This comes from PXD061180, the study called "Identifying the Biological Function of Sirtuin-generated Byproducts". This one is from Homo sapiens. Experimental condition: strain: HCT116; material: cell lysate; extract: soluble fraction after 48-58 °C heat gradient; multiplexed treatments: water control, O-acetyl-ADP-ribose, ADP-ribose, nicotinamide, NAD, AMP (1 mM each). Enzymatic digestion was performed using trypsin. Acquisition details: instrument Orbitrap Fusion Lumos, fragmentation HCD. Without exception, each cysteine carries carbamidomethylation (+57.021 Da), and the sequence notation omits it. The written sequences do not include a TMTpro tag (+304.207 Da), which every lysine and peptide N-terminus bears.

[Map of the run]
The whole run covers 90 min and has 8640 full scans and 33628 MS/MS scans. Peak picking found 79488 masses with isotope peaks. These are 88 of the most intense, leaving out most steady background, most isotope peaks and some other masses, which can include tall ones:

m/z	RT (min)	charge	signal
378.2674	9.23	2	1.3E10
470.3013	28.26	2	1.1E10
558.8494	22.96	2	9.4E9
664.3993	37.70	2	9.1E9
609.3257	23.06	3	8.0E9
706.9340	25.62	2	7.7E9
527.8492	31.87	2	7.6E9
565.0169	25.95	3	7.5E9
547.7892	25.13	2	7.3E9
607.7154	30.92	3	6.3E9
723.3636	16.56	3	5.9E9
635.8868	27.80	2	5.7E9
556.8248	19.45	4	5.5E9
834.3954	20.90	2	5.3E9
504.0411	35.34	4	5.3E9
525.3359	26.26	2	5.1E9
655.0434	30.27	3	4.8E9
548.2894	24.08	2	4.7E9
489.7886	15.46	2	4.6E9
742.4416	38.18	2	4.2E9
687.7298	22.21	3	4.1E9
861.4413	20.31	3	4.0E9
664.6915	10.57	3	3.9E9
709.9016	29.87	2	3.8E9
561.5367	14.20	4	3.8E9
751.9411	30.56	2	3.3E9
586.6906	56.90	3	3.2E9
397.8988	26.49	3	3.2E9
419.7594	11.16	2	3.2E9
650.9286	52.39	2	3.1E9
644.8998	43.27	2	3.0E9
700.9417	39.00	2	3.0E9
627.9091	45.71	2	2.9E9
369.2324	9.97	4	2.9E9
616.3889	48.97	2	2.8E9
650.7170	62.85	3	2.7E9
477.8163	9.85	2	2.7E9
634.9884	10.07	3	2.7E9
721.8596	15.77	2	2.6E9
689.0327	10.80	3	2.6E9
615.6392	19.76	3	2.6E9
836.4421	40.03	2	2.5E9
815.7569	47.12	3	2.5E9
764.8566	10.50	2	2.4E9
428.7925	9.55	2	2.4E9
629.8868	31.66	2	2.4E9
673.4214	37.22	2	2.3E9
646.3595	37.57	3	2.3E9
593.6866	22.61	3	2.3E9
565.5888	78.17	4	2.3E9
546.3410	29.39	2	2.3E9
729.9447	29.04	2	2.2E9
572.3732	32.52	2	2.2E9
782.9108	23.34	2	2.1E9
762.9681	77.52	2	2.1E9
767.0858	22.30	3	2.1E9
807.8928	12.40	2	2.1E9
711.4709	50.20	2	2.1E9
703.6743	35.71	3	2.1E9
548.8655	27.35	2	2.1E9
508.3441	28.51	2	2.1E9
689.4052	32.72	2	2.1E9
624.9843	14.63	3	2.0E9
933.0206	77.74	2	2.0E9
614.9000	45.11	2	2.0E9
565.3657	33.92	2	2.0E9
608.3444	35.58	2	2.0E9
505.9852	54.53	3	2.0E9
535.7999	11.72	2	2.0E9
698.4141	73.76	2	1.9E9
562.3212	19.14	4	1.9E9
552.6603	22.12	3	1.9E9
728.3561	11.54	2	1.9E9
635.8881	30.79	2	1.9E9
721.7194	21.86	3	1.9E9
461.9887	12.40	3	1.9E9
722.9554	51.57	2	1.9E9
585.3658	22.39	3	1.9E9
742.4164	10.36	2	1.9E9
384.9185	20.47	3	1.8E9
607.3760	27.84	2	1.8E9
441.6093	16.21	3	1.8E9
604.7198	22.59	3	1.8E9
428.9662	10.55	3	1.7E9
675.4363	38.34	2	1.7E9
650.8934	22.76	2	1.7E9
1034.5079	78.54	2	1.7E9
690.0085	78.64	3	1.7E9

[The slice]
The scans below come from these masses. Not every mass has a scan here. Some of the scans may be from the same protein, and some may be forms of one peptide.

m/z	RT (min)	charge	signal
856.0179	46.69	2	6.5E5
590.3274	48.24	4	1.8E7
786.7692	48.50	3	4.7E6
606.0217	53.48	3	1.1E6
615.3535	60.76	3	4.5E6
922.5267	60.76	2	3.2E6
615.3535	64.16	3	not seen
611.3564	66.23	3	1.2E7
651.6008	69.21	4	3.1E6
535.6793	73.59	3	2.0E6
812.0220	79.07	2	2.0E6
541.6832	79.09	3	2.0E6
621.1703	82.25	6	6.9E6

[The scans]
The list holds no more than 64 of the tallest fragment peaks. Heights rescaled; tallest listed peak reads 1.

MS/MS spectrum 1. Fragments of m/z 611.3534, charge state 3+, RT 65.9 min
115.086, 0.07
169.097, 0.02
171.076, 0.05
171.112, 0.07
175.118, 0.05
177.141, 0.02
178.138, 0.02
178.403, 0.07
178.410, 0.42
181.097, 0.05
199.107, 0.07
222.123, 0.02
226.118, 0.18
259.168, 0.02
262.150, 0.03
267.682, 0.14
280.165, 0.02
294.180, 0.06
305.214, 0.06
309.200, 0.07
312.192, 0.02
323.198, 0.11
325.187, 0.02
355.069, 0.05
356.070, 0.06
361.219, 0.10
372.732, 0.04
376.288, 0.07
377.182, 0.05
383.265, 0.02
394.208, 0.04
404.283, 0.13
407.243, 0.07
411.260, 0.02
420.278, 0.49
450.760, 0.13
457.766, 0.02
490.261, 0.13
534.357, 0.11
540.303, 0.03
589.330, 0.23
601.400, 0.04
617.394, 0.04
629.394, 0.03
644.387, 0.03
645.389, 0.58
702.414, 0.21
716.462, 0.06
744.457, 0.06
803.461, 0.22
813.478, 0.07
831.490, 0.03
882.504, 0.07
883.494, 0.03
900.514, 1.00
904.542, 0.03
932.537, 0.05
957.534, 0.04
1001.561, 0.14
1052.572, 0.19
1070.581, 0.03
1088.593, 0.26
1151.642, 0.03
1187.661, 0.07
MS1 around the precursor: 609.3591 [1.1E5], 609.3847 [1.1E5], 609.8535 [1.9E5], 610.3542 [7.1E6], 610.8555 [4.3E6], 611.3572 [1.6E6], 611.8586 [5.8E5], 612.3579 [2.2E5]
Fragment annotation:
171.112  internal-TP-CO
175.118  y1
181.097  internal-TP-H2O
199.107  internal-TP
262.150  y2
294.180  internal-PTL-H2O
305.214  cleaved tag
312.192  internal-PTL
361.219  y3
376.288  a1
404.283  b1
411.260  internal-PTLV
450.760  y8^2
490.261  y4
540.303  internal-PTLVE
589.330  y5
617.394  a3
645.389  b3
702.414  y6
716.462  a4
744.457  b4
803.461  y7
813.478  b5-H2O
831.490  b5
882.504  y8-H2O
883.494  y8-NH3
900.514  y8
904.542  a6
932.537  b6
1001.561  y9
1070.581  y10-H2O
1088.593  y10
1187.661  y11
Proposed peptide: VP(ox)QVSTPTLVEVSR - 0.70
Protein: Albumin (ALB, P02769, Bos taurus), a common contaminant, if the peptide is right

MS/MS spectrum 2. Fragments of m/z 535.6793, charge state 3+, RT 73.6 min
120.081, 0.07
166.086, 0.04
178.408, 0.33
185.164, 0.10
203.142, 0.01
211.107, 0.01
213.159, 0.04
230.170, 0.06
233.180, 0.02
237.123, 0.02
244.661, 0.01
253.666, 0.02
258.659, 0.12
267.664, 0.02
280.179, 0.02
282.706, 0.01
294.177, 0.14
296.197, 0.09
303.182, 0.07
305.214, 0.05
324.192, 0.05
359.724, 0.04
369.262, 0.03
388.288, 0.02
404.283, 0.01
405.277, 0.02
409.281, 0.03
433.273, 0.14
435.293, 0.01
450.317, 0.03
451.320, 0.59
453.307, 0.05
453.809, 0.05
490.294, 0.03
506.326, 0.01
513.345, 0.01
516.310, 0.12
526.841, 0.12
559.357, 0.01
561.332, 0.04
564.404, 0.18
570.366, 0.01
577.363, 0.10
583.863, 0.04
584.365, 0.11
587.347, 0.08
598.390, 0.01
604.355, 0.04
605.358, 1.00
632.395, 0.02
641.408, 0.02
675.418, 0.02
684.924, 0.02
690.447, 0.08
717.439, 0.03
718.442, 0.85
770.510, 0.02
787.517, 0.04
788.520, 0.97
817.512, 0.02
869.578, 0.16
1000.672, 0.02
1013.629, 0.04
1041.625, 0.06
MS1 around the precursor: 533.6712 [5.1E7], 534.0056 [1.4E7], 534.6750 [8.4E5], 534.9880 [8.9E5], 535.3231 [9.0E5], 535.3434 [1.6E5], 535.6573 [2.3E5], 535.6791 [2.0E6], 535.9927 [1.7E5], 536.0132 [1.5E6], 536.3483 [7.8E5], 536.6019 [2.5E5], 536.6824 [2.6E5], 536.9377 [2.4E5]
Fragment annotation:
185.164  internal-LV-CO
211.107  internal-VE(-h2o)
213.159  internal-LV
282.706  y2^2
305.214  cleaved tag
324.192  internal-LVE(-h2o)
405.277  a1
433.273  b1
435.293  y5-H2O^2
451.320  y1
506.326  a2
516.310  b2-H2O
564.404  y2
577.363  a3
587.347  b3-H2O
605.358  b3
690.447  a4
718.442  b4
770.510  y4-H2O
788.520  y4
817.512  b5
869.578  y5-H2O
1000.672  y6
1013.629  a7
1041.625  b7
Proposed peptide: QTALVE(-h2o)LLK - 0.90
Protein: Albumin (ALB, P02769, Bos taurus), a common contaminant

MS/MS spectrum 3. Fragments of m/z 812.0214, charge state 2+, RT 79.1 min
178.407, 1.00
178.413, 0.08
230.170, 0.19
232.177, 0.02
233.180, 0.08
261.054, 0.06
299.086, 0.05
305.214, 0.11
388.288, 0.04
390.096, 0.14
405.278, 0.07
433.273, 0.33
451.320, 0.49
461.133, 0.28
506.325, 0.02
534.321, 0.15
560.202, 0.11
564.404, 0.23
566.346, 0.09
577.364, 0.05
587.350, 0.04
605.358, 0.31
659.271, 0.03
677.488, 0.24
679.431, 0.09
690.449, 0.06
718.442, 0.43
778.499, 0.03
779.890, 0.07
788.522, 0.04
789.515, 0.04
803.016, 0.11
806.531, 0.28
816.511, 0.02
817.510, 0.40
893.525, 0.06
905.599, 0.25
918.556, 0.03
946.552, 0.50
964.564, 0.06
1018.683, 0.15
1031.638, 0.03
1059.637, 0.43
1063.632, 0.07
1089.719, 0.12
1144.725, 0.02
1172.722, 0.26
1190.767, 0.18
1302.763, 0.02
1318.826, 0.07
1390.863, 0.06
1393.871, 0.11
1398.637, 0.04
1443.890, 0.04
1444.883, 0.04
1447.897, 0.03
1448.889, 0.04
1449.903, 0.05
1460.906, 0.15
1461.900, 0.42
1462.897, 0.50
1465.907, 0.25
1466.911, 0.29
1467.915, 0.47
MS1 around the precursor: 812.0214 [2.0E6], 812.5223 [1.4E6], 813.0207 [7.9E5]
Compared with scan 2, this peptide measures about 18.01 Da heavier. Shared peaks include that scan's b1, b3, b4, b5, y1 and y2. Moved by the same mass: that scan's b7 to 1059.637, y4 to 806.531, y6 to 1018.683.
Fragment annotation:
305.214  cleaved tag
405.278  a1
433.273  b1
451.320  y1
506.325  a2
534.321  b2
564.404  y2
577.364  a3
587.350  b3-H2O
605.358  b3
677.488  y3
690.449  a4
718.442  b4
788.522  y4-H2O
789.515  a5
803.016  precursor-H2O^2
806.531  y4
817.510  b5
905.599  y5
918.556  a6
946.552  b6
1018.683  y6
1031.638  a7
1059.637  b7
1089.719  y7
1144.725  a8
1172.722  b8
1190.767  y8
Proposed peptide: QTALVELLK - 0.99
Protein: Albumin (ALB, P02769, Bos taurus), a common contaminant

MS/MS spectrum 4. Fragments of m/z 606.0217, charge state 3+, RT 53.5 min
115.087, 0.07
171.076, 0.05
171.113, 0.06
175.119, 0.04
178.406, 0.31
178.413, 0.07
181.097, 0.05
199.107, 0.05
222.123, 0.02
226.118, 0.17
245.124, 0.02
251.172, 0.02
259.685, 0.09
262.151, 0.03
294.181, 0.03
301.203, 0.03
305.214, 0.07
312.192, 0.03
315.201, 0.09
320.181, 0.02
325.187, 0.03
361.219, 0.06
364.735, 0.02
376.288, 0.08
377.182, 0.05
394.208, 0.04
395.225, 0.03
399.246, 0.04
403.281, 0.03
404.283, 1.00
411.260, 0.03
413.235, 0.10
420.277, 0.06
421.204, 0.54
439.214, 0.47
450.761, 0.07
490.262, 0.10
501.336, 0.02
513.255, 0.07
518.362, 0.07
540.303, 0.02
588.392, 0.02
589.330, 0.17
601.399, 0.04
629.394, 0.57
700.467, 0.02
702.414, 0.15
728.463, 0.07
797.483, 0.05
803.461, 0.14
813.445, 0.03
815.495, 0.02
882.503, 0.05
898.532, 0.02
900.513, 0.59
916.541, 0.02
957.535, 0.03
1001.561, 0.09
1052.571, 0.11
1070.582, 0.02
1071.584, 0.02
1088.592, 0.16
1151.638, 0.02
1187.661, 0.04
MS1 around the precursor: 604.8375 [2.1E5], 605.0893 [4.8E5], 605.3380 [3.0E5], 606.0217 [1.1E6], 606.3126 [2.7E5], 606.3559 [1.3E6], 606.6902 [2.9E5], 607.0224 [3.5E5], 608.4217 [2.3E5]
Fragment annotation:
171.113  internal-TP-CO
175.119  y1
181.097  internal-TP-H2O
199.107  internal-TP
226.118  internal-PQ
245.124  y2-NH3
262.151  y2
294.181  internal-PTL-H2O
305.214  cleaved tag
312.192  internal-PTL
325.187  internal-PQV
361.219  y3
376.288  a1
404.283  b1
411.260  internal-PTLV
450.761  y8^2
490.262  y4
501.336  b2
540.303  internal-PTLVE
589.330  y5
601.399  a3
629.394  b3
700.467  a4
702.414  y6
728.463  b4
797.483  b5-H2O
803.461  y7
815.495  b5
882.503  y8-H2O
898.532  b6-H2O
900.513  y8
916.541  b6
1001.561  y9
1070.582  y10-H2O
1071.584  y10-H2O 13C
1088.592  y10
1187.661  y11
Proposed peptide: VPQVSTPTLVEVSR - 0.99
Protein: Albumin (ALB, P02769, Bos taurus), a common contaminant

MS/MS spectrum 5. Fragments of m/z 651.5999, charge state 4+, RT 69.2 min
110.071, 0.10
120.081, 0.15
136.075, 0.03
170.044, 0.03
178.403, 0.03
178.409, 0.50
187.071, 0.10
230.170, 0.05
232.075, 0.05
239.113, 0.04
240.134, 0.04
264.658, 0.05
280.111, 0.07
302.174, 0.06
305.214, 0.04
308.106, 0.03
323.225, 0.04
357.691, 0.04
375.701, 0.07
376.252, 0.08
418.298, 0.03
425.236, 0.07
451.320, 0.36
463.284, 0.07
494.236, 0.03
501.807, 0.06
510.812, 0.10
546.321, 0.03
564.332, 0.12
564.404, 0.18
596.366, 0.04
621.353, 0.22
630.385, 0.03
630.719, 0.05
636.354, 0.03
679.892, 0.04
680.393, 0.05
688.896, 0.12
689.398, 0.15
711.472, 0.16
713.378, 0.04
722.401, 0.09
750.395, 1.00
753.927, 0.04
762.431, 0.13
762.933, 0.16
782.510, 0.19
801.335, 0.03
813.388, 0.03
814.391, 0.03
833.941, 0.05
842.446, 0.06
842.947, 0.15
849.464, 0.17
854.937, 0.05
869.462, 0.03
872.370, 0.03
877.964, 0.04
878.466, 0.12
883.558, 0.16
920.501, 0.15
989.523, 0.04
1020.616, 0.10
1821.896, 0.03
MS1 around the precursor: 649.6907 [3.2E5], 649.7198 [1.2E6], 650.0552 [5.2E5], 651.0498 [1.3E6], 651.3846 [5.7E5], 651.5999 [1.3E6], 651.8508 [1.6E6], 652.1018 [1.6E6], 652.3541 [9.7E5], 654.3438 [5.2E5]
Fragment annotation:
110.071  H immonium
120.081  F immonium
187.071  internal-GE
232.075  internal-AC
239.113  internal-HT
280.111  internal-CF-CO
305.214  cleaved tag
308.106  internal-CF
376.252  b1
451.320  y1
463.284  b2
501.807  y6-H2O^2
510.812  y6^2
546.321  b3-H2O
564.332  b3
564.404  y2
621.353  b4
679.892  y10-H2O^2
680.393  y10-H2O^2 13C
688.896  y10^2
689.398  y10^2 13C
711.472  y3
722.401  a5
750.395  b5
762.431  y11^2
762.933  y11^2 13C
782.510  y4
833.941  y12-NH3^2
842.446  y12^2
849.464  b6
877.964  y13^2
883.558  y5
920.501  b7
1020.616  y6
Proposed peptide: ASTGEVACFGEGIHTAFLK - 0.99
Protein: Carbamoyl-phosphate synthase [ammonia], mitochondrial (CPS1, P31327)

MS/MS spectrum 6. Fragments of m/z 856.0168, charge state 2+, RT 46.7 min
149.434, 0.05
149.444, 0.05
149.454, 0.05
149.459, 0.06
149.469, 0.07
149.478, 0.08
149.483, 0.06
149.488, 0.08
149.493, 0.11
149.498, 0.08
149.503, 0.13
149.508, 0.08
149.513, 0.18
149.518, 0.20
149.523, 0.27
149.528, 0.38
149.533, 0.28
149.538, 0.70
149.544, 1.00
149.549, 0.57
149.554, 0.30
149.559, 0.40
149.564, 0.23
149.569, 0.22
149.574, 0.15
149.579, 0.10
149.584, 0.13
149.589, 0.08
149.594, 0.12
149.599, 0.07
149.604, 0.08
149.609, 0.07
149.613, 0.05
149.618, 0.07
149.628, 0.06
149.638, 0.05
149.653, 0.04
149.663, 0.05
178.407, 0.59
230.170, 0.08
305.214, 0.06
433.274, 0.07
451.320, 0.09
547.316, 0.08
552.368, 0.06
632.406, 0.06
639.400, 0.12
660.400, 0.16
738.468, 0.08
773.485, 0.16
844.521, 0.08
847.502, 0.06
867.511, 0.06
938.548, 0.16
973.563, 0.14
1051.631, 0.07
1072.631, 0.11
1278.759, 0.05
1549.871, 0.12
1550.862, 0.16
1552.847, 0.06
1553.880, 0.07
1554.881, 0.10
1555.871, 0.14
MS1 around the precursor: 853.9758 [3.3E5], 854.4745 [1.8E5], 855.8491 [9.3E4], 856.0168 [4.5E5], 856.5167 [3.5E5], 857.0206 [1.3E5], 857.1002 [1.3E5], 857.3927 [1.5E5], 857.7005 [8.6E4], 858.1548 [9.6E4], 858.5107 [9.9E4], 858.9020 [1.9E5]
Fragment annotation:
305.214  cleaved tag
433.274  b1
451.320  y1
547.316  b2
552.368  y2
632.406  a3
639.400  y3
660.400  b3
738.468  y4
773.485  b4
844.521  b5
847.502  precursor-NH3^2
867.511  y5
938.548  y6
973.563  b6
1051.631  y7
1072.631  b7
1278.759  y9
Proposed peptide: QNLIAEVSTK - 0.99
Protein: Carbamoyl-phosphate synthase [ammonia], mitochondrial (CPS1, P31327)

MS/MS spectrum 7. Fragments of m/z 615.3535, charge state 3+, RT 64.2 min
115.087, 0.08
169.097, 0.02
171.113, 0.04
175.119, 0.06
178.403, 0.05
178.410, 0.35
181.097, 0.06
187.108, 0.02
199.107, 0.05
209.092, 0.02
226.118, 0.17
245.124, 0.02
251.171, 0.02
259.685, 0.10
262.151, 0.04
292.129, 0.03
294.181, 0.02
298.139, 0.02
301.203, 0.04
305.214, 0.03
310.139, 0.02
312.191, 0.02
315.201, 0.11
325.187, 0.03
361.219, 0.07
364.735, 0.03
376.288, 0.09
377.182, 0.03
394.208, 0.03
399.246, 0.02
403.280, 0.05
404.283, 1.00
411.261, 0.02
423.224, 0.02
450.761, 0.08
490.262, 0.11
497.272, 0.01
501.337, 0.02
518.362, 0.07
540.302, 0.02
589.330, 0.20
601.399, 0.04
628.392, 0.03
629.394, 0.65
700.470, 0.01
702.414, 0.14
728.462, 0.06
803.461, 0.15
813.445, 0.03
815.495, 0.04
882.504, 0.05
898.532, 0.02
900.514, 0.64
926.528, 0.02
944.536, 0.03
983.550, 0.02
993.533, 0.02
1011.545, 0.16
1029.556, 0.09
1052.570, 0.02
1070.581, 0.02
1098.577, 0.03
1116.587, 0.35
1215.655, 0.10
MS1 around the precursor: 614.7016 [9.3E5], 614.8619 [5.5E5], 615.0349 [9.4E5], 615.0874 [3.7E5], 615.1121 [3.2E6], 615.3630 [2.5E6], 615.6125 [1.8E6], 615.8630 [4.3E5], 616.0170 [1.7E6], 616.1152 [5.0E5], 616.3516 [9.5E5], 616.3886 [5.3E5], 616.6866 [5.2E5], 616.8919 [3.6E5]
Relative to scan 4, this peptide measures about 28.00 Da heavier. The peaks in common include scan 4's y2, y3, y4, y5, y6, y7, y8 and y8^2. Moved by the same mass: scan 4's b6 to 944.536, y9 to 1029.556, y10 to 1116.587, y11 to 1215.655.
Fragment annotation:
169.097  internal-VS-H2O
171.113  internal-PT-CO
175.119  y1
181.097  internal-PT-H2O
187.108  internal-VS
199.107  internal-PT
226.118  internal-PQ
245.124  y2-NH3
262.151  y2
294.181  internal-PTL-H2O
305.214  cleaved tag
312.191  internal-PTL
325.187  internal-PQV
361.219  y3
376.288  a1
404.283  b1
411.261  internal-PTLV
450.761  y8^2
490.262  y4
501.337  b2
540.302  internal-PTLVE
589.330  y5
601.399  a3
629.394  b3
700.470  a4
702.414  y6
728.462  b4
803.461  y7
815.495  b5
882.504  y8-H2O
900.514  y8
926.528  b6-H2O
944.536  b6
1011.545  y9-H2O
1029.556  y9
1098.577  y10-H2O
1116.587  y10
1215.655  y11
Proposed peptide: VPQVST(fo)PTLVEVSR - 0.90
Protein: Albumin (ALB, P02769, Bos taurus), a common contaminant

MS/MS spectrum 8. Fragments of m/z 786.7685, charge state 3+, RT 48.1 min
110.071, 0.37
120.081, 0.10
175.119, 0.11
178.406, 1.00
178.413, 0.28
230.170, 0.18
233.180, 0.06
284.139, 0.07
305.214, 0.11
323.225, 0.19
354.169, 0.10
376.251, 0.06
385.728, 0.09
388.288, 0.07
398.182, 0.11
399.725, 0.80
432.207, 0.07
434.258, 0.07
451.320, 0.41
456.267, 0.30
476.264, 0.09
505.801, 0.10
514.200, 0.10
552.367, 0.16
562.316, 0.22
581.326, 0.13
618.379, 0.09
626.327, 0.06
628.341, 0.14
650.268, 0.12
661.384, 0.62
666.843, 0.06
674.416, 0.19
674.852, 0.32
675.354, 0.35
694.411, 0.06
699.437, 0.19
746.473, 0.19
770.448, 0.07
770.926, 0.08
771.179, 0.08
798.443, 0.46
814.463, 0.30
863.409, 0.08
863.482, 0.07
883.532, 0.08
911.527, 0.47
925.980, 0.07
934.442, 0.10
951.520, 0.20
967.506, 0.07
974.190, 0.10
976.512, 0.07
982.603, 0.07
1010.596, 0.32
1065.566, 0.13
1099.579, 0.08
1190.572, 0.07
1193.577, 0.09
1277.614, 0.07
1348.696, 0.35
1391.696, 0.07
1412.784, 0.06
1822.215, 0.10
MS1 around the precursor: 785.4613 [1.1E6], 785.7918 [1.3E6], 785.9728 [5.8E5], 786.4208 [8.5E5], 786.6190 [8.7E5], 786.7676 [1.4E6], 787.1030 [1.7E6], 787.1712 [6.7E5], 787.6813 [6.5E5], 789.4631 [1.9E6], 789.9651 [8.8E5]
Fragment annotation:
110.071  H immonium
120.081  F immonium
284.139  internal-PW
305.214  cleaved tag
398.182  internal-PWN
399.725  b5^2
451.320  y1
456.267  b6^2
476.264  y5^2
505.801  b7^2
552.367  y2
562.316  b3
626.327  y7^2
650.268  internal-PWNHD
661.384  b4
674.852  y8^2
675.354  y8^2 13C
699.437  y3
770.448  a5
798.443  b5
814.463  y4
883.532  a6
911.527  b6
951.520  y5
982.603  a7
1010.596  b7
1065.566  y6
1348.696  y8
Proposed peptide: GAEVHLVPWNHDFTK - 0.98
Protein: Carbamoyl-phosphate synthase [ammonia], mitochondrial (CPS1, P31327)

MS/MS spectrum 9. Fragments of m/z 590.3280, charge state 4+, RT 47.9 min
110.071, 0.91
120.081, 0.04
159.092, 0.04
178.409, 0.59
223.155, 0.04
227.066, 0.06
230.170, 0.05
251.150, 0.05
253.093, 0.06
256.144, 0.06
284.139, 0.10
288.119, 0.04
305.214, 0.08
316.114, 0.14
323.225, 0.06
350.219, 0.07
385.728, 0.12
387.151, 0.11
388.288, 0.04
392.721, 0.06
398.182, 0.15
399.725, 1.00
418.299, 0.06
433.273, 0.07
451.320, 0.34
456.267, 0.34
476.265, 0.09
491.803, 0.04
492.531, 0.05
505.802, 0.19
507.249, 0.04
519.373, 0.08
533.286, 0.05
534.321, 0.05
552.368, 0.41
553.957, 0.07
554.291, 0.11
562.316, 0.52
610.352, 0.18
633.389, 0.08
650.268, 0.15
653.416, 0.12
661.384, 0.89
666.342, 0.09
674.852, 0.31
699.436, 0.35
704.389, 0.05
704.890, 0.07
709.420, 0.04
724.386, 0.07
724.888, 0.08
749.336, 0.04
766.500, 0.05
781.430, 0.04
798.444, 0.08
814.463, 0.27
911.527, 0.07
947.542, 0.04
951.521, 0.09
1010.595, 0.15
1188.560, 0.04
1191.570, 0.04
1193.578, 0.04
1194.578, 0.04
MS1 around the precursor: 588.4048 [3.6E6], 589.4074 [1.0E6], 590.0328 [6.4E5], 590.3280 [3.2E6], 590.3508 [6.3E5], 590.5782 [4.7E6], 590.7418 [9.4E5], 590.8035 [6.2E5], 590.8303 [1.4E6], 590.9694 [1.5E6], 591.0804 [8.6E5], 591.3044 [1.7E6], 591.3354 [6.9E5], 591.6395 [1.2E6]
Same neutral mass as scan 8, at another charge and at about the same time. The peaks in common include scan 8's b7^2, y1, y2, y3, y4, y5, y5^2 and y8^2.
Fragment annotation:
110.071  H immonium
120.081  F immonium
159.092  W immonium
223.155  internal-HL-CO
251.150  internal-HL
253.093  internal-HD
256.144  internal-PW-CO
284.139  internal-PW
305.214  cleaved tag
350.219  y3^2
398.182  internal-PWN
399.725  b5^2
433.273  b2
451.320  y1
456.267  b6^2
476.265  y5^2
505.802  b7^2
533.286  y6^2
534.321  a3
552.368  y2
553.957  b12^3
554.291  b12^3 13C
562.316  b3
633.389  a4
650.268  internal-PWNHD
661.384  b4
666.342  y8-NH3^2
674.852  y8^2
699.436  y3
704.389  b10^2
704.890  b10^2 13C
724.386  y9^2
724.888  y9^2 13C
798.444  b5
814.463  y4
911.527  b6
951.521  y5
1010.595  b7
Proposed peptide: GAEVHLVPWNHDFTK - 0.99
Protein: Carbamoyl-phosphate synthase [ammonia], mitochondrial (CPS1, P31327)

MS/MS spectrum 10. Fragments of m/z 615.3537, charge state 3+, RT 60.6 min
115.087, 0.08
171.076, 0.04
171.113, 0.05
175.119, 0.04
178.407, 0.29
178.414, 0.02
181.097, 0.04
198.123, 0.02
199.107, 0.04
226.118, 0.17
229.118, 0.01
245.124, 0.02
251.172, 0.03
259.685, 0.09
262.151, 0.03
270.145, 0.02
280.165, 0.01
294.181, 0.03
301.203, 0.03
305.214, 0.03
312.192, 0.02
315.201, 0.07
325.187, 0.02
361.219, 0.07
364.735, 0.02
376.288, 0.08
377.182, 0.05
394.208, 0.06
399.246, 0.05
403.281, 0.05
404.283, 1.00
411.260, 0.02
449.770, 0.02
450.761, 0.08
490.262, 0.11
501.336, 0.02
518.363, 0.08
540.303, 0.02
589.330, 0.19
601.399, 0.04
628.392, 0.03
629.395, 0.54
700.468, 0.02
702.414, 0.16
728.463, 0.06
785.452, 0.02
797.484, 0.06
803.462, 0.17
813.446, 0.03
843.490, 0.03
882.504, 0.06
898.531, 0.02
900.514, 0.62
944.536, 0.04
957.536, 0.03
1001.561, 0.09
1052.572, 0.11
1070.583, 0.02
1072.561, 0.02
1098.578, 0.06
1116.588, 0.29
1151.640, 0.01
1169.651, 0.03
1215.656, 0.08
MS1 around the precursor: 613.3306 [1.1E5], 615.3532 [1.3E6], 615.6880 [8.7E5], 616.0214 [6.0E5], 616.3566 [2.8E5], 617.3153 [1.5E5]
Same precursor as scan 7, but 4 min earlier. A modification may sit on another residue here, which would move the fragments between the two sites. Recurring here: that scan's y4, y5, y6, y7, y8, y8^2, y10 and y11.
Fragment annotation:
171.113  internal-TP-CO
175.119  y1
181.097  internal-TP-H2O
198.123  internal-PQ-CO
199.107  internal-TP
226.118  internal-PQ
229.118  internal-VE
245.124  y2-NH3
262.151  y2
294.181  internal-PTL-H2O
305.214  cleaved tag
312.192  internal-PTL
325.187  internal-PQV
361.219  y3
376.288  a1
404.283  b1
411.260  internal-PTLV
450.761  y8^2
490.262  y4
501.336  b2
540.303  internal-PTLVE
589.330  y5
601.399  a3
629.395  b3
700.468  a4
702.414  y6
728.463  b4
785.452  y7-H2O
803.462  y7
843.490  b5
882.504  y8-H2O
900.514  y8
944.536  b6
1001.561  y9
1098.578  y10-H2O
1116.588  y10
1215.656  y11
Proposed peptide: VPQVS(fo)TPTLVEVSR - 0.85
Protein: Albumin (ALB, P02769, Bos taurus), a common contaminant

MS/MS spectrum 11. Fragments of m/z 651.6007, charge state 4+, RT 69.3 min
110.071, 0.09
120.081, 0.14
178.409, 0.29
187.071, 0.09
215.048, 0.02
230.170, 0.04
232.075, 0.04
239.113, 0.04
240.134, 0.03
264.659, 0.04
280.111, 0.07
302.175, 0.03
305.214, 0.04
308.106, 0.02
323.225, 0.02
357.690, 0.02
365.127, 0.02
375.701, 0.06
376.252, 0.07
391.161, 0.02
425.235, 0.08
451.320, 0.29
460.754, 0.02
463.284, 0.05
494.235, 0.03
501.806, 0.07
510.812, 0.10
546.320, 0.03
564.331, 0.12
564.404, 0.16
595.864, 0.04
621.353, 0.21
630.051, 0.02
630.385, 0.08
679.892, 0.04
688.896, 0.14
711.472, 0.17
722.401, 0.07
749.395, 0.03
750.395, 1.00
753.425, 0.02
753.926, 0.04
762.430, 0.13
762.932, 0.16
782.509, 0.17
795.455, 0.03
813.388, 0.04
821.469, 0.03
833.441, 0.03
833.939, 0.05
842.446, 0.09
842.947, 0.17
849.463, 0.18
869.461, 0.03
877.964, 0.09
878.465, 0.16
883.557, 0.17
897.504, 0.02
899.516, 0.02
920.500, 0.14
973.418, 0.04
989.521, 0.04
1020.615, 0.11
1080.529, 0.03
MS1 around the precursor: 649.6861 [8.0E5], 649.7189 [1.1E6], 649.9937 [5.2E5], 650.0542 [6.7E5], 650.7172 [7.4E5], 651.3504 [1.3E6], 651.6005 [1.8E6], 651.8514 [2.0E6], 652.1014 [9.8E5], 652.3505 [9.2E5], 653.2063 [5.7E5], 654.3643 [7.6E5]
Same precursor as scan 5 and at about the same time. The peaks in common include that scan's y4, y5, y6, y6^2, y10^2, y11^2, y12^2 and y13^2.
Fragment annotation:
110.071  H immonium
120.081  F immonium
187.071  internal-GE
232.075  internal-AC
239.113  internal-HT
280.111  internal-CF-CO
305.214  cleaved tag
308.106  internal-CF
365.127  internal-CFG
376.252  b1
391.161  internal-FGEG
451.320  y1
463.284  b2
501.806  y6-H2O^2
510.812  y6^2
546.320  b3-H2O
564.331  b3
564.404  y2
595.864  y8^2
621.353  b4
679.892  y10-H2O^2
688.896  y10^2
711.472  y3
722.401  a5
750.395  b5
753.425  y11-H2O^2
753.926  y11-H2O^2 13C
762.430  y11^2
762.932  y11^2 13C
782.509  y4
821.469  a6
833.441  y12-H2O^2
833.939  y12-NH3^2
842.446  y12^2
842.947  y12^2 13C
849.463  b6
877.964  y13^2
878.465  y13^2 13C
883.557  y5
920.500  b7
1020.615  y6
1080.529  b8
Proposed peptide: ASTGEVACFGEGIHTAFLK - 0.99
Protein: Carbamoyl-phosphate synthase [ammonia], mitochondrial (CPS1, P31327)

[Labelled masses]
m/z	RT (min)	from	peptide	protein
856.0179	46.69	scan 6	QNLIAEVSTK	CPS1
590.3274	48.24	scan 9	GAEVHLVPWNHDFTK	CPS1
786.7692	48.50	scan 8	GAEVHLVPWNHDFTK	CPS1
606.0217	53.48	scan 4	VPQVSTPTLVEVSR	ALB of Bos taurus, a contaminant
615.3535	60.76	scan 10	VPQVS(fo)TPTLVEVSR	ALB of Bos taurus, a contaminant
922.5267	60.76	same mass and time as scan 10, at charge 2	VPQVS(fo)TPTLVEVSR	ALB of Bos taurus, a contaminant
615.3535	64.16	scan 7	VPQVST(fo)PTLVEVSR	ALB of Bos taurus, a contaminant
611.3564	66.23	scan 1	VP(ox)QVSTPTLVEVSR (uncertain)	ALB of Bos taurus, a contaminant, if the peptide is right
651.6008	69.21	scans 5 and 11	ASTGEVACFGEGIHTAFLK	CPS1
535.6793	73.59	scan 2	QTALVE(-h2o)LLK	ALB of Bos taurus, a contaminant
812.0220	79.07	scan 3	QTALVELLK	ALB of Bos taurus, a contaminant
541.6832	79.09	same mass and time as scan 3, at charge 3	QTALVELLK	ALB of Bos taurus, a contaminant
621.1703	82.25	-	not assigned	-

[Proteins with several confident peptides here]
- Scans 2, 3, 4, 7 and 10: 2 peptides of Albumin (ALB, P02769, Bos taurus), a common contaminant. These scans cover residues 438-451 and 549-557 of its 607 residues. Scan 1 may belong here too.
- Scans 5, 6, 8, 9 and 11: 3 peptides of Carbamoyl-phosphate synthase [ammonia], mitochondrial (CPS1, P31327). These scans cover residues 198-207, 239-253 and 1330-1348 of its 1500 residues.